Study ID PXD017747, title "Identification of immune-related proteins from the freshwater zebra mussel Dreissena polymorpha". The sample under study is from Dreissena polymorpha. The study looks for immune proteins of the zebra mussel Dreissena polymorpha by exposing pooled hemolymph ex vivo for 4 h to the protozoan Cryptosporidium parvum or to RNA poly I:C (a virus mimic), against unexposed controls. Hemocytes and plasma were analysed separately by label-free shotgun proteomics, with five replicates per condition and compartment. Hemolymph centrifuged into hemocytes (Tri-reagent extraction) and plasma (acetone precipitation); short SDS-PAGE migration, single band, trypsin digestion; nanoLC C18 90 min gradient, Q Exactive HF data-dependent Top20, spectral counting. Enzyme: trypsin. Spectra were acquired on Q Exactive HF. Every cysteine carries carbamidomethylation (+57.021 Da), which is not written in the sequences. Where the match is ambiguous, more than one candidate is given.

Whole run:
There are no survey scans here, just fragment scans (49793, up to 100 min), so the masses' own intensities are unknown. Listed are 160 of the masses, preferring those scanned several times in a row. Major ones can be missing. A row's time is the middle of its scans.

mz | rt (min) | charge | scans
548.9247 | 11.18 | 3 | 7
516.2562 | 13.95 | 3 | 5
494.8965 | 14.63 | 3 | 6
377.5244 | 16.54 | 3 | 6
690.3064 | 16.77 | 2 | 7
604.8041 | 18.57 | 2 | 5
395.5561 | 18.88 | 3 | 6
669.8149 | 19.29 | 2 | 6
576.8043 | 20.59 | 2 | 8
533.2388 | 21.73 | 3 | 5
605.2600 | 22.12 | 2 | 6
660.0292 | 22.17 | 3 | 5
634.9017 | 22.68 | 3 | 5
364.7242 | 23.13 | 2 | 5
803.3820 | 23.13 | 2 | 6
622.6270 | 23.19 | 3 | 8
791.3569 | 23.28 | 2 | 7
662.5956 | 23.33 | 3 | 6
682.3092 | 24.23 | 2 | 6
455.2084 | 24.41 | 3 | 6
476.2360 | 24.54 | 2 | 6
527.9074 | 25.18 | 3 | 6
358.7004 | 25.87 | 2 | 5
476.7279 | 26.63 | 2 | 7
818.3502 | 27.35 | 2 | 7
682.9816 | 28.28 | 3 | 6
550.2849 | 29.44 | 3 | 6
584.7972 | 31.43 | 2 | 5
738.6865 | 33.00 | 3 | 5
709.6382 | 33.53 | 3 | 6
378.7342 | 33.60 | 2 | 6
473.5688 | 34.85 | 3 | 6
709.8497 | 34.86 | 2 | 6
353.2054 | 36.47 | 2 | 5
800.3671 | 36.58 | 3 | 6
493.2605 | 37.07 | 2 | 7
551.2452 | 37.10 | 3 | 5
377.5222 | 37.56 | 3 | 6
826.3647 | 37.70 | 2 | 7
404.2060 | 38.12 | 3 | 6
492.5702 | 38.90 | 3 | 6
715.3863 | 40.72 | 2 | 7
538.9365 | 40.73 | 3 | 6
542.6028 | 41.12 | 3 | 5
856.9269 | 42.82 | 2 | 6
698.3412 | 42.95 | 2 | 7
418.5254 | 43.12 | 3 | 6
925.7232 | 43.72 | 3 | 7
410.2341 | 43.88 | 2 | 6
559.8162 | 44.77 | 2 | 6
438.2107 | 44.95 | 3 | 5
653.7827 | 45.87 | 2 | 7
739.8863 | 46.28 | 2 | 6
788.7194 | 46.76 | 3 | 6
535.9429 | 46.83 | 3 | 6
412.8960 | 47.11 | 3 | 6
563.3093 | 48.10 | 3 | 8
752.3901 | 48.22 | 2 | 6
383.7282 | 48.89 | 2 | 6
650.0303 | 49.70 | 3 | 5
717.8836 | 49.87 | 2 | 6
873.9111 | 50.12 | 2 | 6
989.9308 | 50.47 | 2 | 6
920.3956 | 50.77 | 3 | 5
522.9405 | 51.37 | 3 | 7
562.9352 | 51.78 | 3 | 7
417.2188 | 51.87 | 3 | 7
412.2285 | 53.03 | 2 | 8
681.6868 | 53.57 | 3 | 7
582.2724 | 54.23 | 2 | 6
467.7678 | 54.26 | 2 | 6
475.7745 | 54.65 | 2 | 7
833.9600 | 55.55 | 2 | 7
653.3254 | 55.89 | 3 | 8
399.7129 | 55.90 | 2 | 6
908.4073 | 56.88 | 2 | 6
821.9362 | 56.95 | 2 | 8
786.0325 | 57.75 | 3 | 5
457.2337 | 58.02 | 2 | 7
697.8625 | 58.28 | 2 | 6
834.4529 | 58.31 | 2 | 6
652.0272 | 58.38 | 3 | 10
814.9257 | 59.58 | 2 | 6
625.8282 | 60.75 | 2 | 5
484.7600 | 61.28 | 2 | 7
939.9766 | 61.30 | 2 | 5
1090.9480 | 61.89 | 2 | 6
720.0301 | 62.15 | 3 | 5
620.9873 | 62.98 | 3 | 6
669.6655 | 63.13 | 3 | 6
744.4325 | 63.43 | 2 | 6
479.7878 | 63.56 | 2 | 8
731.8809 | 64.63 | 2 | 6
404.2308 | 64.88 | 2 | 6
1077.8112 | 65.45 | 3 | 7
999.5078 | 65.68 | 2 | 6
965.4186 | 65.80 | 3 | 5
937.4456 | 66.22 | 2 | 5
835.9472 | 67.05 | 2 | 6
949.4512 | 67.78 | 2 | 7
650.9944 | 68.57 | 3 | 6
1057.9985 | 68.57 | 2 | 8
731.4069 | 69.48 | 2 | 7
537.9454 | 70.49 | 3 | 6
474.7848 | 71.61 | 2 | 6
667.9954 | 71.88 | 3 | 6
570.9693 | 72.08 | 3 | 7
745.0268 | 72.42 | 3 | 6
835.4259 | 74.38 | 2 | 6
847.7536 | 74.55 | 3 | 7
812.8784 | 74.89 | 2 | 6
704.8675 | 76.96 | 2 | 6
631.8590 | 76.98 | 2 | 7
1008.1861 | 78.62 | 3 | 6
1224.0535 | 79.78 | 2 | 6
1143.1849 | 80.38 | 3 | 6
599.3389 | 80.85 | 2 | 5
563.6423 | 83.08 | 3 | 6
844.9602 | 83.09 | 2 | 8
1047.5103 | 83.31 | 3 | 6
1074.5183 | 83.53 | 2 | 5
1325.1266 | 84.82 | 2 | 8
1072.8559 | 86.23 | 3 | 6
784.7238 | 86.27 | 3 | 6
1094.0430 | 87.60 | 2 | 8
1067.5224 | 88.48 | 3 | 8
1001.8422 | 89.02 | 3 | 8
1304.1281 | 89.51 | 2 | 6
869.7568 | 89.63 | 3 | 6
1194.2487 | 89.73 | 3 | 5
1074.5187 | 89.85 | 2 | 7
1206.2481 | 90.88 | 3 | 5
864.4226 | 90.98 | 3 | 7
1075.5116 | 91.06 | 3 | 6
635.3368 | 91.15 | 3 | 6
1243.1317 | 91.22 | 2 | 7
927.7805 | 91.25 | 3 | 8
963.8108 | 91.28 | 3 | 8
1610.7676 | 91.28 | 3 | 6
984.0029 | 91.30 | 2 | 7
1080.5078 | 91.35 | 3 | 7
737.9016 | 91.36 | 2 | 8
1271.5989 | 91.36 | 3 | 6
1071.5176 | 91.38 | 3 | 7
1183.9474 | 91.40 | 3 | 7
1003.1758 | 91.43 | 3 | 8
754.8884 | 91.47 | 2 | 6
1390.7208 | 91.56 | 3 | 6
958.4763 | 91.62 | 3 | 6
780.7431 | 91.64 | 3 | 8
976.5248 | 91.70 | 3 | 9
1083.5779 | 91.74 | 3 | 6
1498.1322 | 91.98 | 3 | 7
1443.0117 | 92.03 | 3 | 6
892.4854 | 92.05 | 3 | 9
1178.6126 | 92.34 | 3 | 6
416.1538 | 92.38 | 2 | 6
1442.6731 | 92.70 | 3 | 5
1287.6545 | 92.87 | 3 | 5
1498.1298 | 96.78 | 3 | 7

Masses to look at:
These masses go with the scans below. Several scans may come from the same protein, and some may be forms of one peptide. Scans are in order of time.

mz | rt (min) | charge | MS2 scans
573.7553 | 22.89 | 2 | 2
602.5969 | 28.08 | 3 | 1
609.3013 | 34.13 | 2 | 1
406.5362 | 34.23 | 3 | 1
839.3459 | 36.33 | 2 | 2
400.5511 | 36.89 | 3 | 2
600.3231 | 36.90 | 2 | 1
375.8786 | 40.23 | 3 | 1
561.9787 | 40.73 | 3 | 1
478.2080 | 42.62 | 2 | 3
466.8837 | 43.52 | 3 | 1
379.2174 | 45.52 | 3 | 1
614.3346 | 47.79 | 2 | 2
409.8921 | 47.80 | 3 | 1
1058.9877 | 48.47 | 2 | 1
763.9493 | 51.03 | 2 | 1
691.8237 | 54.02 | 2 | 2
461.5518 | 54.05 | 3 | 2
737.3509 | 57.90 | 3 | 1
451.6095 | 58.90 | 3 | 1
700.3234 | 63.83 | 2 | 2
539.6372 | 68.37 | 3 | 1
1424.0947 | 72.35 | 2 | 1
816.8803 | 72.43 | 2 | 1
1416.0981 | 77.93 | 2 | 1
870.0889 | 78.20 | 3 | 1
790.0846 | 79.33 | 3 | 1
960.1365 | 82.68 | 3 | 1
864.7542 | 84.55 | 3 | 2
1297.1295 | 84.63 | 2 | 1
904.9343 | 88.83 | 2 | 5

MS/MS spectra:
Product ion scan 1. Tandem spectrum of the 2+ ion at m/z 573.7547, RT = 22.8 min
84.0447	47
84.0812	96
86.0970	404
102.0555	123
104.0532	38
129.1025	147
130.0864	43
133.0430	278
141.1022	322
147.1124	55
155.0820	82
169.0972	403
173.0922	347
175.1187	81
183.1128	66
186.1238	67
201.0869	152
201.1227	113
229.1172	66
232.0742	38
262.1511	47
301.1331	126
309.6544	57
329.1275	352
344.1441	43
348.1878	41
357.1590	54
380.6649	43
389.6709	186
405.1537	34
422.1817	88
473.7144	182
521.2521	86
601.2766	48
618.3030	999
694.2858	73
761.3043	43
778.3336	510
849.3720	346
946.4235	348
Peak annotations: y1 at 175.1187, y2 at 262.1511, y3 at 422.1817, y4 at 521.2521, y5 at 618.3030, y5++ at 309.6544, y6 at 778.3336, y6++ at 389.6709, y7 at 849.3720, y8 at 946.4235, y8++ at 473.7144, b2 at 201.0869, y3-NH3 at 405.1537, y5-NH3 at 601.2766, y6-NH3 at 761.3043, y6-H2O++ at 380.6649, a2 at 173.0922, int(PA-CO) at 141.1022, int(PA) at 169.0972, int(AC) at 232.0742, int(PAC) at 329.1275, int(CPV) at 357.1590, imm. E-H2O at 84.0447, imm. E at 102.0555, imm. C(cam) at 133.0430
Sequences that fit:
  AEPACPVCSR	0.99
Source protein: a variant or close relative of Uncharacterized protein (DPMN_135829, A0A9D4JC29)

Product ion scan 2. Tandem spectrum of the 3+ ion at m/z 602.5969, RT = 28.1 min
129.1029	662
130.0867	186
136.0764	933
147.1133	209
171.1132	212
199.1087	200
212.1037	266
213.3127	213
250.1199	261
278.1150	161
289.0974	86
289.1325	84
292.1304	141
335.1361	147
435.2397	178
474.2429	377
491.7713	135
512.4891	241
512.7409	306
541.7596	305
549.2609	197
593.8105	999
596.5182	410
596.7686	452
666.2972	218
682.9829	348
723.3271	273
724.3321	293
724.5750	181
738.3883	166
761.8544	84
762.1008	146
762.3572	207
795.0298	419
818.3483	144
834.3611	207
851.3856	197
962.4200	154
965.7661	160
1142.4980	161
Peak annotations: y1 at 147.1133, y3 at 435.2397, y5 at 723.3271, y6 at 851.3856, y8 at 1142.4980, b2 at 199.1087, y1-H2O at 129.1029, y1-NH3 at 130.0867, y6-NH3 at 834.3611, y7-NH3 at 962.4200, a2 at 171.1132, int(NYG) at 335.1361, imm. Y at 136.0764
Sequences that fit:
  TPNYGMYQQCQCKK	0.90
Source protein: Cellulase (DPMN_050895, A0A9D4HNF6)

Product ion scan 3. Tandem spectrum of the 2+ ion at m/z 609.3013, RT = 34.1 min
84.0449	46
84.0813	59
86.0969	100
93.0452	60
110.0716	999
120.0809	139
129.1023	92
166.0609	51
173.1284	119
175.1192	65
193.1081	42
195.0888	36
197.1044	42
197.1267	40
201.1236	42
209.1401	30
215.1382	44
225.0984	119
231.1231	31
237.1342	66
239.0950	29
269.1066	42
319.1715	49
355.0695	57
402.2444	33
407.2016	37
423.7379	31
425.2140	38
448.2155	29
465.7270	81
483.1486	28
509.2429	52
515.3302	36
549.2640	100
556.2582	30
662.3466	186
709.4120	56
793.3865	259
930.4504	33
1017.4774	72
Peak annotations: y1 at 175.1192, y3 at 319.1715, y4 at 448.2155, y5 at 549.2640, y6 at 662.3466, y7 at 793.3865, y8 at 930.4504, y8++ at 465.7270, y9 at 1017.4774, y9++ at 509.2429, b2 at 201.1236, b4 at 425.2140, b5 at 556.2582, b4-H2O at 407.2016, a2 at 173.1284, int(SH-CO) at 197.1044, int(LT-H2O) at 197.1267, int(LT) at 215.1382, int(SH) at 225.0984, int(HM) at 269.1066, imm. E-H2O at 84.0449, imm. L/I at 86.0969, imm. H at 110.0716
Sequences that fit:
  SLSHMLTESGR	0.99
Source protein: Uncharacterized protein (DPMN_135829, A0A9D4JC29)

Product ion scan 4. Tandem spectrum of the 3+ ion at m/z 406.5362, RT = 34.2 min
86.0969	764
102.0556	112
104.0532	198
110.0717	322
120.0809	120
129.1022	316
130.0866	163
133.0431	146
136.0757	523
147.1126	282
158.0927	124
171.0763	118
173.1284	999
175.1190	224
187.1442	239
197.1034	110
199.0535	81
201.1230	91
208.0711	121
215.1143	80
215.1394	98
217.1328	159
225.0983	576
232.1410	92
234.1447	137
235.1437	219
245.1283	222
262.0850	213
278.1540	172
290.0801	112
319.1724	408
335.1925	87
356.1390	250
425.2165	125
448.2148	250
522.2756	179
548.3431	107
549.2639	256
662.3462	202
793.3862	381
Same neutral mass as scan 3, at another charge and at about the same time. Recurring here: that scan's b2, b4, y1, y3, y4, y5, y6 and y7.
Peak annotations: y1 at 175.1190, y2 at 232.1410, y3 at 319.1724, y4 at 448.2148, y5 at 549.2639, y6 at 662.3462, y7 at 793.3862, b2 at 201.1230, b4 at 425.2165, y1-NH3 at 158.0927, y2-NH3 at 215.1143, a2 at 173.1284, int(LT-CO) at 187.1442, int(SH-CO) at 197.1034, int(LT) at 215.1394, int(SH) at 225.0983, int(SHM) at 356.1390, imm. L/I at 86.0969, imm. E at 102.0556, imm. M at 104.0532, imm. H at 110.0717
Sequences that fit:
  SLSHMLTESGR	0.99
Source protein: Uncharacterized protein (DPMN_135829, A0A9D4JC29)

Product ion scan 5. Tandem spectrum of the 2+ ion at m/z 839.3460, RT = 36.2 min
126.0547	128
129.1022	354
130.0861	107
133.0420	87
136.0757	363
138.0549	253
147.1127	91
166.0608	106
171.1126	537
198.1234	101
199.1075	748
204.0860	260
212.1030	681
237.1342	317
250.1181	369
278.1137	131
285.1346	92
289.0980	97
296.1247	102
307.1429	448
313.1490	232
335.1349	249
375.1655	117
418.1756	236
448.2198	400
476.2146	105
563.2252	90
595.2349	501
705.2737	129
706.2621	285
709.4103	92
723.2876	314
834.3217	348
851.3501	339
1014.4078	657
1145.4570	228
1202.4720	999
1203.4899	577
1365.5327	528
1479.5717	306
Against scan 2, the neutral mass is about 128.09 Da lighter. Shared peaks include that scan's b2 and y1. Moved by the same mass: that scan's y3 to 307.1429 (y2 here), y5 to 595.2349 (y4 here), y6 to 723.2876 (y5 here), y8 to 1014.4078 (y7 here).
Peak annotations: y1 at 147.1127, y2 at 307.1429, y4 at 595.2349, y5 at 723.2876, y6 at 851.3501, y7 at 1014.4078, y8 at 1145.4570, y9 at 1202.4720, y10 at 1365.5327, y11 at 1479.5717, b2 at 199.1075, b3 at 313.1490, b4 at 476.2146, y1-H2O at 129.1022, y1-NH3 at 130.0861, y3-NH3 at 418.1756, y5-NH3 at 706.2621, y6-NH3 at 834.3217, b3-NH3 at 296.1247, a2 at 171.1126, a4 at 448.2198, int(PN) at 212.1030, int(NY-CO) at 250.1181, int(NY) at 278.1137, int(QC) at 289.0980, int(NYG) at 335.1349, int(PNY) at 375.1655, int(PNYGM) at 563.2252, imm. C(cam) at 133.0420, imm. Y at 136.0757
Sequences that fit:
  TPNYGMYQQCQCK	0.99
Source protein: Cellulase (DPMN_050895, A0A9D4HNF6)

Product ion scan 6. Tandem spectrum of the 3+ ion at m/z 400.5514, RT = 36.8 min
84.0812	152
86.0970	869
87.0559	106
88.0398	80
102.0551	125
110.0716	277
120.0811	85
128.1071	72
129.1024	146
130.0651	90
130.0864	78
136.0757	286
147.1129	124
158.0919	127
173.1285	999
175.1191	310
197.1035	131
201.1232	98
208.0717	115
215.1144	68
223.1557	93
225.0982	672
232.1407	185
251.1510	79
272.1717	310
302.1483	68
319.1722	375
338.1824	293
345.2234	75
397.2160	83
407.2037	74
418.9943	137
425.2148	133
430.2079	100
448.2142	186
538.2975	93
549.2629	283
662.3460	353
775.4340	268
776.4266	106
Peak annotations: y1 at 175.1191, y2 at 232.1407, y3 at 319.1722, y4 at 448.2142, y5 at 549.2629, y6 at 662.3460, y7 at 775.4340, b2 at 201.1232, b4 at 425.2148, b5 at 538.2975, y1-NH3 at 158.0919, y2-NH3 at 215.1144, y3-NH3 at 302.1483, y4-H2O at 430.2079, b4-H2O at 407.2037, a2 at 173.1285, a4 at 397.2160, int(SH-CO) at 197.1035, int(HI-CO) at 223.1557, int(SH) at 225.0982, int(HI) at 251.1510, int(LSH) at 338.1824, imm. L/I at 86.0970, imm. E at 102.0551, imm. H at 110.0716
Sequences that fit:
  SLSHILTESGR	0.99
Source protein: a variant or close relative of Uncharacterized protein (DPMN_135829, A0A9D4JC29)

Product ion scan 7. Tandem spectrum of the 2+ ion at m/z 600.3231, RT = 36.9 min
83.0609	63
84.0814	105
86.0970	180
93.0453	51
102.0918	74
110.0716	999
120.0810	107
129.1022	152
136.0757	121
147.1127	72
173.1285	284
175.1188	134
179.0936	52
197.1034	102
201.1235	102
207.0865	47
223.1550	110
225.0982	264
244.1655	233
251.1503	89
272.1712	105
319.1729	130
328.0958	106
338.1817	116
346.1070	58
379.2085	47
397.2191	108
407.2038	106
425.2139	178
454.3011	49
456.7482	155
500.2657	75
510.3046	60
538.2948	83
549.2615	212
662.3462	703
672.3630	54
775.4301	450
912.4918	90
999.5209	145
The same neutral mass as scan 6, at another charge and at about the same time. Shared peaks include scan 6's b2, b4, b5, y1, y3, y5, y6 and y7.
Peak annotations: y1 at 175.1188, y3 at 319.1729, y5 at 549.2615, y6 at 662.3462, y7 at 775.4301, y8 at 912.4918, y8++ at 456.7482, y9 at 999.5209, y9++ at 500.2657, b2 at 201.1235, b4 at 425.2139, b5 at 538.2948, b4-H2O at 407.2038, a2 at 173.1285, a4 at 397.2191, a5 at 510.3046, int(SH-CO) at 197.1034, int(SH-H2O) at 207.0865, int(HI-CO) at 223.1550, int(SH) at 225.0982, int(HI) at 251.1503, int(LSH) at 338.1817, imm. L/I at 86.0970, imm. H at 110.0716
Sequences that fit:
  SLSHILTESGR	0.99
Source protein: a variant or close relative of Uncharacterized protein (DPMN_135829, A0A9D4JC29)

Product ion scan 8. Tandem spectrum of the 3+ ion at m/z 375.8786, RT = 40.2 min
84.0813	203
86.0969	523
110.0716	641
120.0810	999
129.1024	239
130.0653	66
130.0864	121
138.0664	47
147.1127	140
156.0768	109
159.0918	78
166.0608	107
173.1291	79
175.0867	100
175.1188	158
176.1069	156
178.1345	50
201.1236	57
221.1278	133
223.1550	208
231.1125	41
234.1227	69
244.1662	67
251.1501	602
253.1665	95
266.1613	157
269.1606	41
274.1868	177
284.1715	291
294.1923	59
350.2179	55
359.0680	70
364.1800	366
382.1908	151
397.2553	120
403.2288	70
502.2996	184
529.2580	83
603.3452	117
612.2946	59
Peak annotations: y1 at 147.1127, y2 at 284.1715, y3 at 397.2553, b2 at 251.1501, b3 at 382.1908, b4 at 529.2580, y1-H2O at 129.1024, y1-NH3 at 130.0864, y2-H2O at 266.1613, b3-H2O at 364.1800, b5-H2O at 612.2946, a2 at 223.1550, int(TV-CO) at 173.1291, int(TV) at 201.1236, int(VIH) at 350.2179, imm. K-NH3 at 84.0813, imm. L/I at 86.0969, imm. H at 110.0716, imm. F at 120.0810
Sequences that fit:
  HLMFTVIHK	0.99
Source protein: GMP reductase (DPMN_171587, A0A9D4DZE6)

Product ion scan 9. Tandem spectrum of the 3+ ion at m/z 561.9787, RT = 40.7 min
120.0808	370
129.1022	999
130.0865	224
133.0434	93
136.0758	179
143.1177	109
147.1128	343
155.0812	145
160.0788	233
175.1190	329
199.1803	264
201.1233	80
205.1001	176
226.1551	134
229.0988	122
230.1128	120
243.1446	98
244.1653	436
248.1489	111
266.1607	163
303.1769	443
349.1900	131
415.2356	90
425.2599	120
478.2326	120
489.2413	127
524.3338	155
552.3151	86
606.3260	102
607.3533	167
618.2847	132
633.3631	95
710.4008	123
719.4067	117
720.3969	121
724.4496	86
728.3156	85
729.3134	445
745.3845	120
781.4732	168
Peak annotations: y1 at 175.1190, y3 at 425.2599, y4 at 524.3338, y6 at 724.4496, y7 at 781.4732, y13++ at 720.3969, b2 at 243.1446, b14-H2O++ at 745.3845
Sequences that fit:
  KNPMVETTGTVVHLR at M+2	0.85
Source protein: protein-tyrosine-phosphatase (DPMN_168460, A0A9D4IZN8)

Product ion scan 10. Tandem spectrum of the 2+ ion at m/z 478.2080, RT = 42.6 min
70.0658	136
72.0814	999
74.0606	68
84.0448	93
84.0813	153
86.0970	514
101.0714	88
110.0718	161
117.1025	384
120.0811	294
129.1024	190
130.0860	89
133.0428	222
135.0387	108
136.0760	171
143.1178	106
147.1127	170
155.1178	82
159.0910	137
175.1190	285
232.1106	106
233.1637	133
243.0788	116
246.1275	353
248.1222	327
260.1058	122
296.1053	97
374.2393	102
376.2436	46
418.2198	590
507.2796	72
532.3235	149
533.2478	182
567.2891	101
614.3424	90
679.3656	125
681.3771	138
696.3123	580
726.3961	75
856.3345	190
Peak annotations: y1 at 175.1190, y3 at 418.2198, y4 at 533.2478, y5 at 696.3123, y6 at 856.3345, b2 at 260.1058, a2 at 232.1106, imm. V at 72.0814, imm. C(cam) at 133.0428, imm. Y at 136.0760, imm. W at 159.0910
Sequences that fit:
  VCYDGWR	0.99
Source protein: Short-chain collagen C4 (DPMN_024281, A0A9D4LP99)

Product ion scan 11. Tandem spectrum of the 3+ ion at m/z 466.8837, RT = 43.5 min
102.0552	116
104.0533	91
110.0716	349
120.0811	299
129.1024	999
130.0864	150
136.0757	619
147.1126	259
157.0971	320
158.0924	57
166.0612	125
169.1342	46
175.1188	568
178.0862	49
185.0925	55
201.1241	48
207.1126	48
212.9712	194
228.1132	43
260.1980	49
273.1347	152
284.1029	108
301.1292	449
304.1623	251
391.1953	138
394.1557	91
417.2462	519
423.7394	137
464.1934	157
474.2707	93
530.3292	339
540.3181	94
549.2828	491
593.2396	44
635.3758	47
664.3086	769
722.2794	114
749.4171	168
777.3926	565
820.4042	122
Peak annotations: y1 at 175.1188, y2 at 304.1623, y3 at 417.2462, y4 at 530.3292, b2 at 301.1292, b3 at 464.1934, b4 at 593.2396, b5 at 722.2794, y1-NH3 at 158.0924, a2 at 273.1347, imm. E at 102.0552, imm. M at 104.0533, imm. H at 110.0716, imm. Y at 136.0757
Sequences that fit:
  YHYEEM[+15.9949]LLER	0.99
Source protein: a variant or close relative of Uncharacterized protein (DPMN_135829, A0A9D4JC29)

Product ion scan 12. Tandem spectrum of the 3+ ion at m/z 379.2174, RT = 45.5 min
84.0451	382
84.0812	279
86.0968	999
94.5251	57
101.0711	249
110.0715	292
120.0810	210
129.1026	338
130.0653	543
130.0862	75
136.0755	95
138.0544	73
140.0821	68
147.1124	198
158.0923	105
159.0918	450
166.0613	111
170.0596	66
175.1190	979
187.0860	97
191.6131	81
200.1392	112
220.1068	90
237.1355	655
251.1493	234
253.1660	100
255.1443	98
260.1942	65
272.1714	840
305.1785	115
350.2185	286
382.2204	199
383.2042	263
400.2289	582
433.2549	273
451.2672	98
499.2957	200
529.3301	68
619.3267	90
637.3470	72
Peak annotations: y1 at 175.1190, y2 at 272.1714, y3 at 400.2289, y4 at 499.2957, b2 at 237.1355, b3 at 350.2185, b4 at 451.2672, b5 at 637.3470, y1-NH3 at 158.0923, y2-NH3 at 255.1443, y3-H2O at 382.2204, y3-NH3 at 383.2042, b4-H2O at 433.2549, b5-H2O at 619.3267, int(HL) at 251.1493, imm. Q-NH3 at 84.0451, imm. L/I at 86.0968, imm. Q at 101.0711, imm. H at 110.0715, imm. W at 159.0918
Sequences that fit:
  VHLTWVQPR	0.99
Source protein: 26S proteasome non-ATPase regulatory subunit 13 (DPMN_040898, A0A9D4CXK3)

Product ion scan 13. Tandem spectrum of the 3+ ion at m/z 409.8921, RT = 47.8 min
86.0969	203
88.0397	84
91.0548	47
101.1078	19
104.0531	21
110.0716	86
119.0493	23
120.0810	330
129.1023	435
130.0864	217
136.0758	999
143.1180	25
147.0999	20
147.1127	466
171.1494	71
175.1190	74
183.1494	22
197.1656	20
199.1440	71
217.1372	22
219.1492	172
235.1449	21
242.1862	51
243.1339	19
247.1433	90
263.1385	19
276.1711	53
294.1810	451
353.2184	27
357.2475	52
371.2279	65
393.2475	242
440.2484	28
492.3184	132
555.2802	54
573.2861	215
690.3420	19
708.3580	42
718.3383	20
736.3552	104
Peak annotations: y1 at 147.1127, y2 at 294.1810, y3 at 393.2475, y4 at 492.3184, b2 at 242.1862, b3 at 371.2279, b5 at 573.2861, b6 at 736.3552, y1-H2O at 129.1023, y1-NH3 at 130.0864, y2-H2O at 276.1711, b3-H2O at 353.2184, b4-H2O at 440.2484, b5-H2O at 555.2802, b6-H2O at 718.3383, a1 at 101.1078, a6 at 708.3580, int(VV-CO) at 171.1494, int(VV) at 199.1440, int(VF-CO) at 219.1492, int(YV-CO) at 235.1449, int(LE) at 243.1339, int(VF) at 247.1433, int(YV) at 263.1385, imm. L/I at 86.0969, imm. D at 88.0397, imm. F at 120.0810, imm. Y at 136.0758
Sequences that fit:
  KLESDYVVFK	0.99
Source protein: ADF-H domain-containing protein (DPMN_093834, A0A9D4R1D6)

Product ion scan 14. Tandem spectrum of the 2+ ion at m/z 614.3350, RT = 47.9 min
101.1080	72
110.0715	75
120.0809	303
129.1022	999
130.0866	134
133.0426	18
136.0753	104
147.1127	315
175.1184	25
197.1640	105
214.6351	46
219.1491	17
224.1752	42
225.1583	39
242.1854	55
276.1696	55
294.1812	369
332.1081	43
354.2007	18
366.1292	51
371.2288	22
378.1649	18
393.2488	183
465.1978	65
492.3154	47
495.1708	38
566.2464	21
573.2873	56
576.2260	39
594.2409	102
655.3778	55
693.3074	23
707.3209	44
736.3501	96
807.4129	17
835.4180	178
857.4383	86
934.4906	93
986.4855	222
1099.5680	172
The same neutral mass as scan 13, in a different charge state and at about the same time. The peaks in common include scan 13's b2, b3, b5, b6, y1, y2, y3 and y4.
Peak annotations: y1 at 147.1127, y2 at 294.1812, y3 at 393.2488, y4 at 492.3154, y5 at 655.3778, y7 at 857.4383, y8 at 986.4855, y9 at 1099.5680, b2 at 242.1854, b3 at 371.2288, b5 at 573.2873, b6 at 736.3501, b7 at 835.4180, b8 at 934.4906, y1-H2O at 129.1022, y1-NH3 at 130.0866, y2-H2O at 276.1696, b2-H2O at 224.1752, b2-NH3 at 225.1583, b3-NH3 at 354.2007, a1 at 101.1080, int(ESD) at 332.1081, int(SDY) at 366.1292, int(DYV) at 378.1649, int(SDYV) at 465.1978, int(ESDY) at 495.1708, imm. F at 120.0809, imm. Y at 136.0753
Sequences that fit:
  KLESDYVVFK	0.99
Source protein: ADF-H domain-containing protein (DPMN_093834, A0A9D4R1D6)

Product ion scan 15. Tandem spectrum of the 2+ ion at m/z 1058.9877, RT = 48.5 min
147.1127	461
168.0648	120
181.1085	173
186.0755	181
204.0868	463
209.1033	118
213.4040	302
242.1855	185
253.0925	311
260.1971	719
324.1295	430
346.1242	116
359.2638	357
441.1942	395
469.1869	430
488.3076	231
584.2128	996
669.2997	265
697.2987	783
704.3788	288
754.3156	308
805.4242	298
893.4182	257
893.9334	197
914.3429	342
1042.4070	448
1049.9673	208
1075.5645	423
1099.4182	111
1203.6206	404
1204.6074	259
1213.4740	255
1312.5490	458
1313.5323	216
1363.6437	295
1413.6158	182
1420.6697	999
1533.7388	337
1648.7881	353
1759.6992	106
Peak annotations: y1 at 147.1127, y2 at 260.1971, y6 at 704.3788, y7 at 805.4242, b10 at 1099.4182, b12 at 1213.4740, b13 at 1312.5490, y2-H2O at 242.1855, parent-H2O++ at 1049.9673
Sequences that fit:
  STSEAMEDFTGGVTETVDLK	0.60
Source protein: Calpain catalytic domain-containing protein (DPMN_099114, A0A9D4LEW5), if the peptide is right

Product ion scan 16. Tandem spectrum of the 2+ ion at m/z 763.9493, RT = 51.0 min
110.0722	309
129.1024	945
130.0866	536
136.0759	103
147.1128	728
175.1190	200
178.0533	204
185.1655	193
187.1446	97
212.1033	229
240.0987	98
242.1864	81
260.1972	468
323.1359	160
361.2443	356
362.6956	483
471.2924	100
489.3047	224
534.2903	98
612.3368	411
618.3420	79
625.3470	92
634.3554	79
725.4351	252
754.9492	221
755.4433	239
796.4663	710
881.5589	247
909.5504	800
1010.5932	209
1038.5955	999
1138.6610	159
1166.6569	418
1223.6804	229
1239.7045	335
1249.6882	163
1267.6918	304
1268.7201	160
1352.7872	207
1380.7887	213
Peak annotations: y1 at 147.1128, y2 at 260.1972, y3 at 361.2443, y4 at 489.3047, y5 at 618.3420, b6 at 725.4351, b7 at 796.4663, b8 at 909.5504, b9 at 1038.5955, b10 at 1166.6569, b11 at 1267.6918, b11++ at 634.3554, b12 at 1380.7887, y1-H2O at 129.1024, y1-NH3 at 130.0866, y2-H2O at 242.1864, y4-H2O at 471.2924, b11-H2O at 1249.6882, b11-H2O++ at 625.3470, a2 at 185.1655, a8 at 881.5589, a9 at 1010.5932, a10 at 1138.6610, a11 at 1239.7045, a12 at 1352.7872, parent-H2O++ at 754.9492, parent-NH3++ at 755.4433
Sequences that fit:
  VIRNELALEQTLK	0.50
  VLRNELALEQTLK	0.50
Leucine and isoleucine cannot be told apart here.
Source protein: Uncharacterized protein (DPMN_135829, A0A9D4JC29)

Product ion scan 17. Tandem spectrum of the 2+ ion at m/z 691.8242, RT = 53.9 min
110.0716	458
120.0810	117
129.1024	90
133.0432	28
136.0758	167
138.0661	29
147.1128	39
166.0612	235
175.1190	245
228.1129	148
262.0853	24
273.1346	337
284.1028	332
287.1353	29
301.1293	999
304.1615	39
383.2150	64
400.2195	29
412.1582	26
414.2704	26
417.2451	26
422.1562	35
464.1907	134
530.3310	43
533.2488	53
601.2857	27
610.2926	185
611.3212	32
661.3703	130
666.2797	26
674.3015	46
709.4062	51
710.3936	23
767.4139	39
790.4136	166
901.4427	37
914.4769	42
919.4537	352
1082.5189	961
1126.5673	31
Relative to scan 11, this peptide measures about 16.00 Da lighter. The peaks in common include scan 11's b2, b3, y1, y2, y3 and y4.
Peak annotations: y1 at 175.1190, y2 at 304.1615, y3 at 417.2451, y4 at 530.3310, y5 at 661.3703, y6 at 790.4136, y7 at 919.4537, y8 at 1082.5189, y9++ at 610.2926, b2 at 301.1293, b3 at 464.1907, y2-NH3 at 287.1353, y3-NH3 at 400.2195, y7-H2O at 901.4427, y8-NH3++ at 533.2488, y9-H2O++ at 601.2857, a2 at 273.1346, int(YEE) at 422.1562, imm. H at 110.0716, imm. Y at 136.0758
Sequences that fit:
  YHYEEMLLER	0.99
Source protein: a variant or close relative of Uncharacterized protein (DPMN_135829, A0A9D4JC29)

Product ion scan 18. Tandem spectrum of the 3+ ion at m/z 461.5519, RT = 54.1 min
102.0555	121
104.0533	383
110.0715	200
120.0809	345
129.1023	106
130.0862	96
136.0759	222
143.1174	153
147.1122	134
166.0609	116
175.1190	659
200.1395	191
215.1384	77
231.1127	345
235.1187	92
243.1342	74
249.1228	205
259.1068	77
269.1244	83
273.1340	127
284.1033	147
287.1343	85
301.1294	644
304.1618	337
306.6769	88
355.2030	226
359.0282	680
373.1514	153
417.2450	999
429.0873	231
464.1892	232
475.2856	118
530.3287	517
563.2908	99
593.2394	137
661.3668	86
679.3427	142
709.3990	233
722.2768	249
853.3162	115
Same neutral mass as scan 17, at another charge and at about the same time. Shared peaks include that scan's b2, b3, y1, y2, y3, y4 and y5.
Peak annotations: y1 at 175.1190, y2 at 304.1618, y3 at 417.2450, y4 at 530.3287, y5 at 661.3668, b2 at 301.1294, b3 at 464.1892, b4 at 593.2394, b5 at 722.2768, b6 at 853.3162, y2-NH3 at 287.1343, a2 at 273.1340, int(LE-CO) at 215.1384, int(LE) at 243.1342, imm. E at 102.0555, imm. M at 104.0533, imm. H at 110.0715, imm. Y at 136.0759
Sequences that fit:
  YHYEEMLLER	0.99
Source protein: a variant or close relative of Uncharacterized protein (DPMN_135829, A0A9D4JC29)

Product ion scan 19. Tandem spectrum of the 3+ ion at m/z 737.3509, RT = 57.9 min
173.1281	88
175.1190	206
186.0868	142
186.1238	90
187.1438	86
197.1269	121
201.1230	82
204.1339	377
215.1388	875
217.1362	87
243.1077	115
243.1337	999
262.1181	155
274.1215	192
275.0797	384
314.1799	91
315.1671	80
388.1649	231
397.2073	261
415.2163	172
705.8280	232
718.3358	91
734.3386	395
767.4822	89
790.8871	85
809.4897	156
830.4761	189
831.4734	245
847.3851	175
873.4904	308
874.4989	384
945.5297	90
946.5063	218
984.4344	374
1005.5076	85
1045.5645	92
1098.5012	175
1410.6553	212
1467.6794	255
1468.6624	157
Peak annotations: y2 at 204.1339, y7 at 718.3358, y8 at 847.3851, y9 at 984.4344, y13 at 1410.6553, y13++ at 705.8280, y14 at 1467.6794, y14++ at 734.3386, y15++ at 790.8871, b2 at 243.1337, y2-H2O at 186.1238, y3-H2O at 314.1799, y3-NH3 at 315.1671, a2 at 215.1388, int(SL-CO) at 173.1281, int(QG) at 186.0868, int(SL) at 201.1230, int(IC) at 274.1215, int(CN) at 275.0797, int(ICN) at 388.1649, int(LGPE) at 397.2073
Sequences that fit:
  IEICNLGPESLHEDEAAQGK	0.90
Source protein: Calpain catalytic domain-containing protein (DPMN_099114, A0A9D4LEW5)

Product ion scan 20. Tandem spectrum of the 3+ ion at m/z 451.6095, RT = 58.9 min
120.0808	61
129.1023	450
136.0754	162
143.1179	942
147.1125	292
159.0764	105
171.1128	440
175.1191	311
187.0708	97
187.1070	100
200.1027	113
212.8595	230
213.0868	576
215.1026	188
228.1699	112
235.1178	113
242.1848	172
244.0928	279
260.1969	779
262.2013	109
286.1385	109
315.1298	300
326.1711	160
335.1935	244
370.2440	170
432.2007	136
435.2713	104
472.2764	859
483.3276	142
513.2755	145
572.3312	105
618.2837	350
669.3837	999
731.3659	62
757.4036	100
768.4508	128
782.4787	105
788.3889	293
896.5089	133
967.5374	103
Peak annotations: y1 at 147.1125, y2 at 260.1969, y4 at 472.2764, y7 at 757.4036, b2 at 242.1848, b3 at 370.2440, b4 at 483.3276, b7 at 782.4787, y1-H2O at 129.1023, int(DAV) at 286.1385, int(PDI) at 326.1711
Sequences that fit:
  LKQILDAVPDIK	0.99
Source protein: GMP reductase (DPMN_171587, A0A9D4DZE6)
Another precursor seems to contribute: LGLWCPR [z=2] - b2 at 171.1128, y1 at 175.1191, y3 at 432.2007, y4 at 618.2837, y5 at 731.3659, y6 at 788.3889

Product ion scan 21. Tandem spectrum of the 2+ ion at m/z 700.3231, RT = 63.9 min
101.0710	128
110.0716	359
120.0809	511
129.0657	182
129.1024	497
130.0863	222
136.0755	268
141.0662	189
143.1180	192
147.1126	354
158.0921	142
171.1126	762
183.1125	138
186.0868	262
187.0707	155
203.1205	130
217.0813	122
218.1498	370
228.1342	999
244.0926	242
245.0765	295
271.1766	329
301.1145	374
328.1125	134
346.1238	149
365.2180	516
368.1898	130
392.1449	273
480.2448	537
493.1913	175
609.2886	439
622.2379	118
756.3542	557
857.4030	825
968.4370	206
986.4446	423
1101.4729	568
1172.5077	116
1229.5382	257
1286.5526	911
Peak annotations: y1 at 147.1126, y2 at 218.1498, y3 at 365.2180, y4 at 480.2448, y5 at 609.2886, y6 at 756.3542, y7 at 857.4030, y8 at 986.4446, y9 at 1101.4729, y10 at 1172.5077, y11 at 1229.5382, y12 at 1286.5526, b2 at 171.1126, b3 at 228.1342, y1-H2O at 129.1024, y1-NH3 at 130.0863, y8-H2O at 968.4370, a2 at 143.1180, int(GA-CO) at 101.0710, int(GA) at 129.0657, int(GGA) at 186.0868, int(AD) at 187.0707, int(DE-CO) at 217.0813, int(GAD) at 244.0926, int(DE) at 245.0765, int(GGAD) at 301.1145, int(DET-H2O) at 328.1125, int(DET) at 346.1238, int(FED) at 392.1449, int(DETF) at 493.1913, imm. F at 120.0809
Sequences that fit:
  IGGADETFEDFAK	0.99
Source protein: ADF-H domain-containing protein (DPMN_093834, A0A9D4R1D6)

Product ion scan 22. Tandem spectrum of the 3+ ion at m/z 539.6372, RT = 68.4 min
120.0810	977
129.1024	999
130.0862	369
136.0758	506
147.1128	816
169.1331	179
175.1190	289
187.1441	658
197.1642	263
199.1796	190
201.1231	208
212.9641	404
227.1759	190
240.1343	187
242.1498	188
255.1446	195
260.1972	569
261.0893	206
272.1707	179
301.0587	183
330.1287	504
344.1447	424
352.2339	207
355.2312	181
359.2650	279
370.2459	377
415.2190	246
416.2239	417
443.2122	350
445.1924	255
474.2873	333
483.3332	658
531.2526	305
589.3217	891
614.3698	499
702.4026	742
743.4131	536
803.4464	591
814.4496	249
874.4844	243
Peak annotations: y1 at 147.1128, y2 at 260.1972, y3 at 359.2650, y4 at 474.2873, y5 at 589.3217, y6 at 702.4026, y7 at 803.4464, y8 at 874.4844, b3 at 370.2459, b4 at 483.3332, b5 at 614.3698, b6 at 743.4131, b7 at 814.4496, y1-H2O at 129.1024, y1-NH3 at 130.0862, b2-NH3 at 240.1343, b2-H2O++ at 120.0810, b3-H2O at 352.2339, int(IL-CO) at 199.1796, int(IL) at 227.1759, int(QI) at 242.1498, int(ME) at 261.0893, int(N[+0.9840]DV) at 330.1287, int(LN[+0.9840]D) at 344.1447, int(QIL) at 355.2312, int(EATL) at 415.2190, int(LN[+0.9840]DV) at 443.2122, int(TLN[+0.9840]D) at 445.1924
Sequences that fit:
  KQILMEATLN[+0.9840]DVIK	0.99
Source protein: Uncharacterized protein (DPMN_135829, A0A9D4JC29)

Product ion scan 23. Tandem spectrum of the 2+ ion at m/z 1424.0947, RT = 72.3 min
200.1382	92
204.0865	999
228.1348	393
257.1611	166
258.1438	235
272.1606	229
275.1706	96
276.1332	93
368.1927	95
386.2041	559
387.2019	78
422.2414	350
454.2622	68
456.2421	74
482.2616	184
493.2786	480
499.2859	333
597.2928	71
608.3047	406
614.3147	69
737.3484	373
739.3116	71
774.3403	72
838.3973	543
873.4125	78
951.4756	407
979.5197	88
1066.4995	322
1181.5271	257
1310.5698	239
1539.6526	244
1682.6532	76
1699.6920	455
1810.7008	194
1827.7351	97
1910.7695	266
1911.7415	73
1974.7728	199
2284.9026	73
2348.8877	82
Peak annotations: y2 at 275.1706, y3 at 422.2414, y4 at 493.2786, y5 at 608.3047, y6 at 737.3484, y7 at 838.3973, y8 at 951.4756, y9 at 1066.4995, y10 at 1181.5271, y11 at 1310.5698, y13 at 1539.6526, y14 at 1699.6920, y15 at 1827.7351, y16 at 1974.7728, y19 at 2348.8877, b3 at 272.1606, b4 at 386.2041, b5 at 499.2859, b6 at 614.3147, b7 at 774.3403, b8 at 873.4125, y2-H2O at 257.1611, y2-NH3 at 258.1438, y14-NH3 at 1682.6532, y15-NH3 at 1810.7008, y16-CH4SO at 1910.7695, y19-CH4SO at 2284.9026, b4-H2O at 368.1927, b5-NH3 at 482.2616, b6-NH3 at 597.2928, int(LN-CO) at 200.1382, int(LN) at 228.1348, int(FQ) at 276.1332, int(LNID) at 456.2421
Sequences that fit:
  SALNIDCVM[+15.9949]QCNDEDDLTEDAFQK	0.99
Source protein: ADF-H domain-containing protein (DPMN_093834, A0A9D4R1D6)

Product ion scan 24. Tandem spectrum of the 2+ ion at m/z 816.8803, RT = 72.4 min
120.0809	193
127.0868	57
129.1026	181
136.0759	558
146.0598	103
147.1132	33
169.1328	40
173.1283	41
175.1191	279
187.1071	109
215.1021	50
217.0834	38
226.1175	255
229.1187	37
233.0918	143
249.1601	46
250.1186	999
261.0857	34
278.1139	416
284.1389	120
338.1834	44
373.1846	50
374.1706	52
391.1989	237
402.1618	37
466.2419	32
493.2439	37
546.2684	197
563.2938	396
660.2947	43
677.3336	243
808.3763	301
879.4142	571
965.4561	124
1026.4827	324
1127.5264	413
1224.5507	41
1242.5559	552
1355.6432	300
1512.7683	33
Peak annotations: y1 at 175.1191, y2 at 338.1834, y3 at 466.2419, y4 at 563.2938, y5 at 677.3336, y6 at 808.3763, y7 at 879.4142, y8 at 1026.4827, y9 at 1127.5264, y10 at 1242.5559, y11 at 1355.6432, b2 at 278.1139, b3 at 391.1989, y4-NH3 at 546.2684, y10-H2O at 1224.5507, b2-NH3 at 261.0857, b3-H2O at 373.1846, b3-NH3 at 374.1706, a2 at 250.1186, int(DT) at 217.0834, int(PQ) at 226.1175, int(LD) at 229.1187, imm. F at 120.0809, imm. Y at 136.0759
Sequences that fit:
  NYLDTFAMNPQYR	0.99
Source protein: Calpain catalytic domain-containing protein (DPMN_099114, A0A9D4LEW5)

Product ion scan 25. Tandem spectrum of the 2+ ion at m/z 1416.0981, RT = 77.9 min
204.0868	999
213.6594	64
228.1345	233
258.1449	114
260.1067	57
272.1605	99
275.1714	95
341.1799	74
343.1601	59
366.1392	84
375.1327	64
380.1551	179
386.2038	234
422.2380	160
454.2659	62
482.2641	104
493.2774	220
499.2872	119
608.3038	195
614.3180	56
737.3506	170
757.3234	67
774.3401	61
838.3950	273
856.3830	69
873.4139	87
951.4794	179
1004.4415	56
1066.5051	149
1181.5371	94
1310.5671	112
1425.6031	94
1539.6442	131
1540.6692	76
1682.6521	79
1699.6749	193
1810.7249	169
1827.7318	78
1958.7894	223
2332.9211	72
Against scan 23, the neutral mass is about 15.99 Da lighter. Shared peaks include that scan's y7, y8, y9, y10, y11, y13, y14 and y15. Moved by the same mass: that scan's y16 to 1958.7894.
Peak annotations: y2 at 275.1714, y3 at 422.2380, y4 at 493.2774, y5 at 608.3038, y6 at 737.3506, y7 at 838.3950, y8 at 951.4794, y9 at 1066.5051, y10 at 1181.5371, y11 at 1310.5671, y12 at 1425.6031, y13 at 1539.6442, y14 at 1699.6749, y15 at 1827.7318, y16 at 1958.7894, b3 at 272.1605, b4 at 386.2038, b5 at 499.2872, b6 at 614.3180, b7 at 774.3401, b8 at 873.4139, y2-NH3 at 258.1449, y14-NH3 at 1682.6521, b5-NH3 at 482.2641, b7-NH3 at 757.3234, b8-NH3 at 856.3830, int(LN) at 228.1345, int(CV) at 260.1067, int(NID) at 343.1601, int(DCV) at 375.1327
Sequences that fit:
  SALNIDCVMQCNDEDDLTEDAFQK	0.99
Source protein: ADF-H domain-containing protein (DPMN_093834, A0A9D4R1D6)

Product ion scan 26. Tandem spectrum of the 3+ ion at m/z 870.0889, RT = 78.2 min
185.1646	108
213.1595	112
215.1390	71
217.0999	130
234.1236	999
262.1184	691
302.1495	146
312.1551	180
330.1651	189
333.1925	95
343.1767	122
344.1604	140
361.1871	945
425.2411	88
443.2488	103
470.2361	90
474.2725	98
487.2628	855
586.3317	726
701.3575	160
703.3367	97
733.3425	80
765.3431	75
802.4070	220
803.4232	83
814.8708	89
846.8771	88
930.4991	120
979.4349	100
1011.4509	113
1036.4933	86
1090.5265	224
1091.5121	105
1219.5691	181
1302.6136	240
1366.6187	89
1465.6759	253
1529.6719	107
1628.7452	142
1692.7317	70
Peak annotations: y4 at 487.2628, y5 at 586.3317, y6 at 701.3575, y7 at 802.4070, y8 at 930.4991, y9 at 1090.5265, y10 at 1219.5691, y11 at 1366.6187, y12 at 1529.6719, y12++ at 765.3431, y13 at 1692.7317, y13++ at 846.8771, y16++ at 1011.4509, b2 at 262.1184, b3 at 361.1871, b4 at 474.2725, b7 at 803.4232, y4-NH3 at 470.2361, y11-CH4SO at 1302.6136, y12-CH4SO at 1465.6759, y12-CH4SO++ at 733.3425, y13-CH4SO at 1628.7452, y13-CH4SO++ at 814.8708, b3-H2O at 343.1767, b3-NH3 at 344.1604, a2 at 234.1236, a3 at 333.1925, int(VL-CO) at 185.1646, int(VL) at 213.1595, int(TL) at 215.1390, int(DVP) at 312.1551, int(LDT) at 330.1651, int(LLDT) at 443.2488
Sequences that fit:
  NFVLLDTLYYM[+15.9949]ECKTDVPNTR	0.99
Source protein: Sushi domain-containing protein (DPMN_097607, A0A9D4R5W0)

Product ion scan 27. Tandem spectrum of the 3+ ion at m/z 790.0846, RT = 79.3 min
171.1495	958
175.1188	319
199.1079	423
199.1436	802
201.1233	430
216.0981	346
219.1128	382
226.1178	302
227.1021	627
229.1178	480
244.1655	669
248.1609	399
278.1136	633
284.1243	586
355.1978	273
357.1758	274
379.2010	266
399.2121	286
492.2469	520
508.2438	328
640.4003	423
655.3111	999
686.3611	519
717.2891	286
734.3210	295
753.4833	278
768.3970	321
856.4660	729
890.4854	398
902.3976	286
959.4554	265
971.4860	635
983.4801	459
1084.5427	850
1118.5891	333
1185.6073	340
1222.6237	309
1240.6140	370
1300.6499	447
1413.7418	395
Peak annotations: y1 at 175.1188, y3 at 399.2121, y6 at 686.3611, y8 at 856.4660, y9 at 971.4860, y11 at 1185.6073, y12 at 1300.6499, y13 at 1413.7418, b2 at 199.1436, a2 at 171.1495
Sequences that fit:
  VVVEESQALLDTLDGISTVHSR	0.90
Source protein: 26S proteasome non-ATPase regulatory subunit 13 (DPMN_040898, A0A9D4CXK3)

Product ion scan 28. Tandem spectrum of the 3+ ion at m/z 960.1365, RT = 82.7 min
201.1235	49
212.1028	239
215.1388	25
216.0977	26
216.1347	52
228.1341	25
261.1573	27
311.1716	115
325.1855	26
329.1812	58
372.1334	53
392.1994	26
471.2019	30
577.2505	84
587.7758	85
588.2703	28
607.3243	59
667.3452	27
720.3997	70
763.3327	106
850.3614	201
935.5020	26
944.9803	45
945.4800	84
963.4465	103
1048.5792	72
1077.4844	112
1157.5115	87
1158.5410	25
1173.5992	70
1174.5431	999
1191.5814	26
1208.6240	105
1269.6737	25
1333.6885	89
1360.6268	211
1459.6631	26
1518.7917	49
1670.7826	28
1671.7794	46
Peak annotations: y4 at 577.2505, y5 at 763.3327, y6 at 850.3614, y7 at 963.4465, y8 at 1077.4844, y9 at 1174.5431, y9++ at 587.7758, y10 at 1360.6268, y11 at 1459.6631, y13 at 1670.7826, b2 at 216.1347, b5 at 607.3243, b6 at 720.3997, b8 at 935.5020, b9 at 1048.5792, b10 at 1208.6240, b13 at 1518.7917, y9-NH3 at 1157.5115, b10-NH3 at 1191.5814, int(LS) at 201.1235, int(PN) at 212.1028, int(IT) at 215.1388, int(TN) at 216.0977, int(NL) at 228.1341, int(IF) at 261.1573, int(PNV) at 311.1716, int(PNL) at 325.1855, int(ITN) at 329.1812, int(CPN) at 372.1334, int(IFM) at 392.1994, int(CPNV) at 471.2019, y13 iso1 at 1671.7794
Sequences that fit:
  SKIFMITNLCPNVWPNLSWCNQR	0.99
Source protein: Cellulase (DPMN_050895, A0A9D4HNF6)

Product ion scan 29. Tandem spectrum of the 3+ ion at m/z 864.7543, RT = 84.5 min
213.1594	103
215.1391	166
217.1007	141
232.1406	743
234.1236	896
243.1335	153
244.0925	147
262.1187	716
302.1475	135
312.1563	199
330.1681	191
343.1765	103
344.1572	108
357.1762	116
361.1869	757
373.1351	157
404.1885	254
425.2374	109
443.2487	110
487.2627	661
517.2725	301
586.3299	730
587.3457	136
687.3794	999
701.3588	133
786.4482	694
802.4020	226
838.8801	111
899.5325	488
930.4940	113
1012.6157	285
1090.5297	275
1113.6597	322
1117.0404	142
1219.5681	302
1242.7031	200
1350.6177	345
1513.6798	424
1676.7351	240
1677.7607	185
Relative to scan 26, the neutral mass is about 16.00 Da lighter. The peaks in common include that scan's b3, y4, y5, y6, y7, y8, y9 and y10. Moved by the same mass, divided by the ion's charge: scan 26's y11 to 1350.6177, y12 to 1513.6798, y13 to 1676.7351, y13++ to 838.8801.
Peak annotations: y4 at 487.2627, y5 at 586.3299, y6 at 701.3588, y7 at 802.4020, y8 at 930.4940, y9 at 1090.5297, y10 at 1219.5681, y11 at 1350.6177, y12 at 1513.6798, y13 at 1676.7351, y13++ at 838.8801, b2 at 262.1187, b3 at 361.1869, b5 at 587.3457, b3-H2O at 343.1765, b3-NH3 at 344.1572, a2 at 234.1236, int(VL) at 213.1594, int(TL) at 215.1391, int(DVP) at 312.1563, int(LDT) at 330.1681, int(LLDT) at 443.2487
Sequences that fit:
  NFVLLDTLYYMECKTDVPNTR	0.99
Source protein: Sushi domain-containing protein (DPMN_097607, A0A9D4R5W0)

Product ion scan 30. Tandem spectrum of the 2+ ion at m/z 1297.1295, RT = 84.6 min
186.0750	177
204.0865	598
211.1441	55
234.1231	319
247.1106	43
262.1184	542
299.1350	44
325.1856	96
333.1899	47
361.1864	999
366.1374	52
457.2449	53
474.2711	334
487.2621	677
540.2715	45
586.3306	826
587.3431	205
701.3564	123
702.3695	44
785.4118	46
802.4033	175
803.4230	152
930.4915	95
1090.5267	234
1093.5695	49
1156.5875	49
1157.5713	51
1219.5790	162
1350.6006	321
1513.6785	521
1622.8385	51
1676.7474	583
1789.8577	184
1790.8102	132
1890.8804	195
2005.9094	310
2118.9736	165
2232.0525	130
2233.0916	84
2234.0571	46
Peak annotations: y4 at 487.2621, y5 at 586.3306, y6 at 701.3564, y7 at 802.4033, y8 at 930.4915, y9 at 1090.5267, y10 at 1219.5790, y11 at 1350.6006, y12 at 1513.6785, y13 at 1676.7474, y14 at 1789.8577, y15 at 1890.8804, y16 at 2005.9094, y17 at 2118.9736, y18 at 2232.0525, b2 at 262.1184, b3 at 361.1864, b4 at 474.2711, b6 at 702.3695, b7 at 803.4230, y19-NH3++ at 1157.5713, b4-NH3 at 457.2449, b7-H2O at 785.4118, a2 at 234.1231, a3 at 333.1899
Sequences that fit:
  NFVLLDTLYYMECKTDVPNTR at M+1	0.99
Source protein: Sushi domain-containing protein (DPMN_097607, A0A9D4R5W0)

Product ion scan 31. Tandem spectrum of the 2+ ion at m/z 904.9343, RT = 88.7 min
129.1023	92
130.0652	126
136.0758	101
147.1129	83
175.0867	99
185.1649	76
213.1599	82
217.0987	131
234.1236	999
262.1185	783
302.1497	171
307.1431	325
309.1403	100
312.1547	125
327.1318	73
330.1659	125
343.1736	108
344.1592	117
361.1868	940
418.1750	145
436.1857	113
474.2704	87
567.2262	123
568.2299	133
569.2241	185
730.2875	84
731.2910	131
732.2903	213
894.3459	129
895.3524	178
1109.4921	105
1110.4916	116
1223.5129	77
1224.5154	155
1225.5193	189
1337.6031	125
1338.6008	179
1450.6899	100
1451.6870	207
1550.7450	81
Compared with scan 29, this peptide measures about 783.39 Da lighter. Shared peaks include scan 29's b2 and b3. Shifted by that mass: scan 29's y8 to 147.1129 (y1 here), y9 to 307.1431 (y2 here), y10 to 436.1857 (y3 here), y11 to 567.2262 (y4 here), y12 to 730.2875 (y5 here).
Peak annotations: y1 at 147.1129, y2 at 307.1431, y3 at 436.1857, y4 at 567.2262, y5 at 730.2875, b2 at 262.1185, b3 at 361.1868, b4 at 474.2704, y1-H2O at 129.1023, y3-H2O at 418.1750, b3-H2O at 343.1736, b3-NH3 at 344.1592, a2 at 234.1236, int(VL-CO) at 185.1649, int(VL) at 213.1599, int(LDT-H2O) at 312.1547, int(YY) at 327.1318, int(LDT) at 330.1659, imm. Y at 136.0758
Sequences that fit:
  NFVLLDTLYYMECK	0.99
Source protein: Sushi domain-containing protein (DPMN_097607, A0A9D4R5W0)

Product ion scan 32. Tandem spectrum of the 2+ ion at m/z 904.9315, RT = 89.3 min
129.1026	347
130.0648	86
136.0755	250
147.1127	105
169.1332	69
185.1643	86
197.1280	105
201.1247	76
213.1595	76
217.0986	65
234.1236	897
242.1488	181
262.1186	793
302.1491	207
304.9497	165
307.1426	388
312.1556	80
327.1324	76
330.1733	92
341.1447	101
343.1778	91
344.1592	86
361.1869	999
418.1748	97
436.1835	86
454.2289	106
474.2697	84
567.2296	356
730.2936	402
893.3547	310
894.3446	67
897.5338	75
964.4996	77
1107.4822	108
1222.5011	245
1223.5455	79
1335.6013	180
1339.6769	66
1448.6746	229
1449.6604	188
The same precursor as scan 31. Recurring here: that scan's b2, b3, b4, y1, y2, y3, y4 and y5.
Peak annotations: y1 at 147.1127, y2 at 307.1426, y3 at 436.1835, y4 at 567.2296, y5 at 730.2936, y6 at 893.3547, y8 at 1107.4822, y9 at 1222.5011, y10 at 1335.6013, y11 at 1448.6746, b2 at 262.1186, b3 at 361.1869, b4 at 474.2697, y1-H2O at 129.1026, y3-H2O at 418.1748, b3-H2O at 343.1778, b3-NH3 at 344.1592, a2 at 234.1236, int(VL-CO) at 185.1643, int(VL) at 213.1595, int(YY) at 327.1324, imm. Y at 136.0755
Sequences that fit:
  NFVLLDTLYYMECK	0.99
Source protein: Sushi domain-containing protein (DPMN_097607, A0A9D4R5W0)

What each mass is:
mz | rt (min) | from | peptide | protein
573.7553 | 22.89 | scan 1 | AEPACPVCSR | a variant or close relative of Uncharacterized protein (A0A9D4JC29)
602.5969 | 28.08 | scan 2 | TPNYGMYQQCQCKK | Cellulase (A0A9D4HNF6)
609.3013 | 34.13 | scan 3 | SLSHMLTESGR | Uncharacterized protein (A0A9D4JC29)
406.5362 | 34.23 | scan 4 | SLSHMLTESGR | Uncharacterized protein (A0A9D4JC29)
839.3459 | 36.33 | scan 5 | TPNYGMYQQCQCK | Cellulase (A0A9D4HNF6)
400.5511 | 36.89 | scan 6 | SLSHILTESGR | a variant or close relative of Uncharacterized protein (A0A9D4JC29)
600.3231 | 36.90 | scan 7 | SLSHILTESGR | a variant or close relative of Uncharacterized protein (A0A9D4JC29)
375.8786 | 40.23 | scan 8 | HLMFTVIHK | GMP reductase (A0A9D4DZE6)
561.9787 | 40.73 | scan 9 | KNPMVETTGTVVHLR at M+2 | protein-tyrosine-phosphatase (A0A9D4IZN8)
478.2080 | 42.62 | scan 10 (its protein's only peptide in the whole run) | VCYDGWR | Short-chain collagen C4 (A0A9D4LP99) (rests on one peptide)
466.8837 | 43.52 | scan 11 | YHYEEM[+15.9949]LLER | a variant or close relative of Uncharacterized protein (A0A9D4JC29)
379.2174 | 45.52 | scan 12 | VHLTWVQPR | 26S proteasome non-ATPase regulatory subunit 13 (A0A9D4CXK3)
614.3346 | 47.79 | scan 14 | KLESDYVVFK | ADF-H domain-containing protein (A0A9D4R1D6)
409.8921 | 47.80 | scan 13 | KLESDYVVFK | ADF-H domain-containing protein (A0A9D4R1D6)
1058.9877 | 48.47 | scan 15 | STSEAMEDFTGGVTETVDLK (uncertain) | Calpain catalytic domain-containing protein (A0A9D4LEW5), if the peptide is right
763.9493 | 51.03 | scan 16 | VIRNELALEQTLK (I or L uncertain) | Uncharacterized protein (A0A9D4JC29)
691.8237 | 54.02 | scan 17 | YHYEEMLLER | a variant or close relative of Uncharacterized protein (A0A9D4JC29)
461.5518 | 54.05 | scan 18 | YHYEEMLLER | a variant or close relative of Uncharacterized protein (A0A9D4JC29)
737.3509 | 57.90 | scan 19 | IEICNLGPESLHEDEAAQGK | Calpain catalytic domain-containing protein (A0A9D4LEW5)
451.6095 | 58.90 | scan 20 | LKQILDAVPDIK | GMP reductase (A0A9D4DZE6)
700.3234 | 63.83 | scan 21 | IGGADETFEDFAK | ADF-H domain-containing protein (A0A9D4R1D6)
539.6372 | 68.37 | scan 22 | KQILMEATLN[+0.9840]DVIK | Uncharacterized protein (A0A9D4JC29)
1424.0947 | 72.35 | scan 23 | SALNIDCVM[+15.9949]QCNDEDDLTEDAFQK | ADF-H domain-containing protein (A0A9D4R1D6)
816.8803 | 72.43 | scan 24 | NYLDTFAMNPQYR | Calpain catalytic domain-containing protein (A0A9D4LEW5)
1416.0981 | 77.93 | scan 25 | SALNIDCVMQCNDEDDLTEDAFQK | ADF-H domain-containing protein (A0A9D4R1D6)
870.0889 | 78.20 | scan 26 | NFVLLDTLYYM[+15.9949]ECKTDVPNTR | Sushi domain-containing protein (A0A9D4R5W0)
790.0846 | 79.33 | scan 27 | VVVEESQALLDTLDGISTVHSR | 26S proteasome non-ATPase regulatory subunit 13 (A0A9D4CXK3)
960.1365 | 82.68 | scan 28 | SKIFMITNLCPNVWPNLSWCNQR | Cellulase (A0A9D4HNF6)
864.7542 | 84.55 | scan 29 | NFVLLDTLYYMECKTDVPNTR | Sushi domain-containing protein (A0A9D4R5W0)
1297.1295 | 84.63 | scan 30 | NFVLLDTLYYMECKTDVPNTR at M+1 | Sushi domain-containing protein (A0A9D4R5W0)
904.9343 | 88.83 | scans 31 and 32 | NFVLLDTLYYMECK | Sushi domain-containing protein (A0A9D4R5W0)

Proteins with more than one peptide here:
- Scans 1, 3, 4, 6, 7, 11, 16, 17, 18 and 22: 6 peptides of Uncharacterized protein (DPMN_135829, A0A9D4JC29) or of its close relatives.
- Scans 2, 5 and 28: 3 peptides of Cellulase (DPMN_050895, A0A9D4HNF6). These scans cover residues 113-135 and 185-198 of its 206 residues.
- Scans 8 and 20: 2 peptides of GMP reductase (DPMN_171587, A0A9D4DZE6). These scans cover residues 70-78 and 113-124 of its 351 residues.
- Scans 12 and 27: 2 peptides of 26S proteasome non-ATPase regulatory subunit 13 (DPMN_040898, A0A9D4CXK3). These scans cover residues 135-156 and 333-341 of its 378 residues.
- Scans 13, 14, 21, 23 and 25: 3 peptides of ADF-H domain-containing protein (DPMN_093834, A0A9D4R1D6). These scans cover residues 23-32, 44-56 and 105-128 of its 132 residues.
- Scans 19 and 24: 2 peptides of Calpain catalytic domain-containing protein (DPMN_099114, A0A9D4LEW5). These scans cover residues 410-429 and 452-464 of its 511 residues. Scan 15 may belong here too.
- Scans 26, 29, 30, 31 and 32: 2 peptides of Sushi domain-containing protein (DPMN_097607, A0A9D4R5W0). These scans cover residues 132-152 of its 335 residues.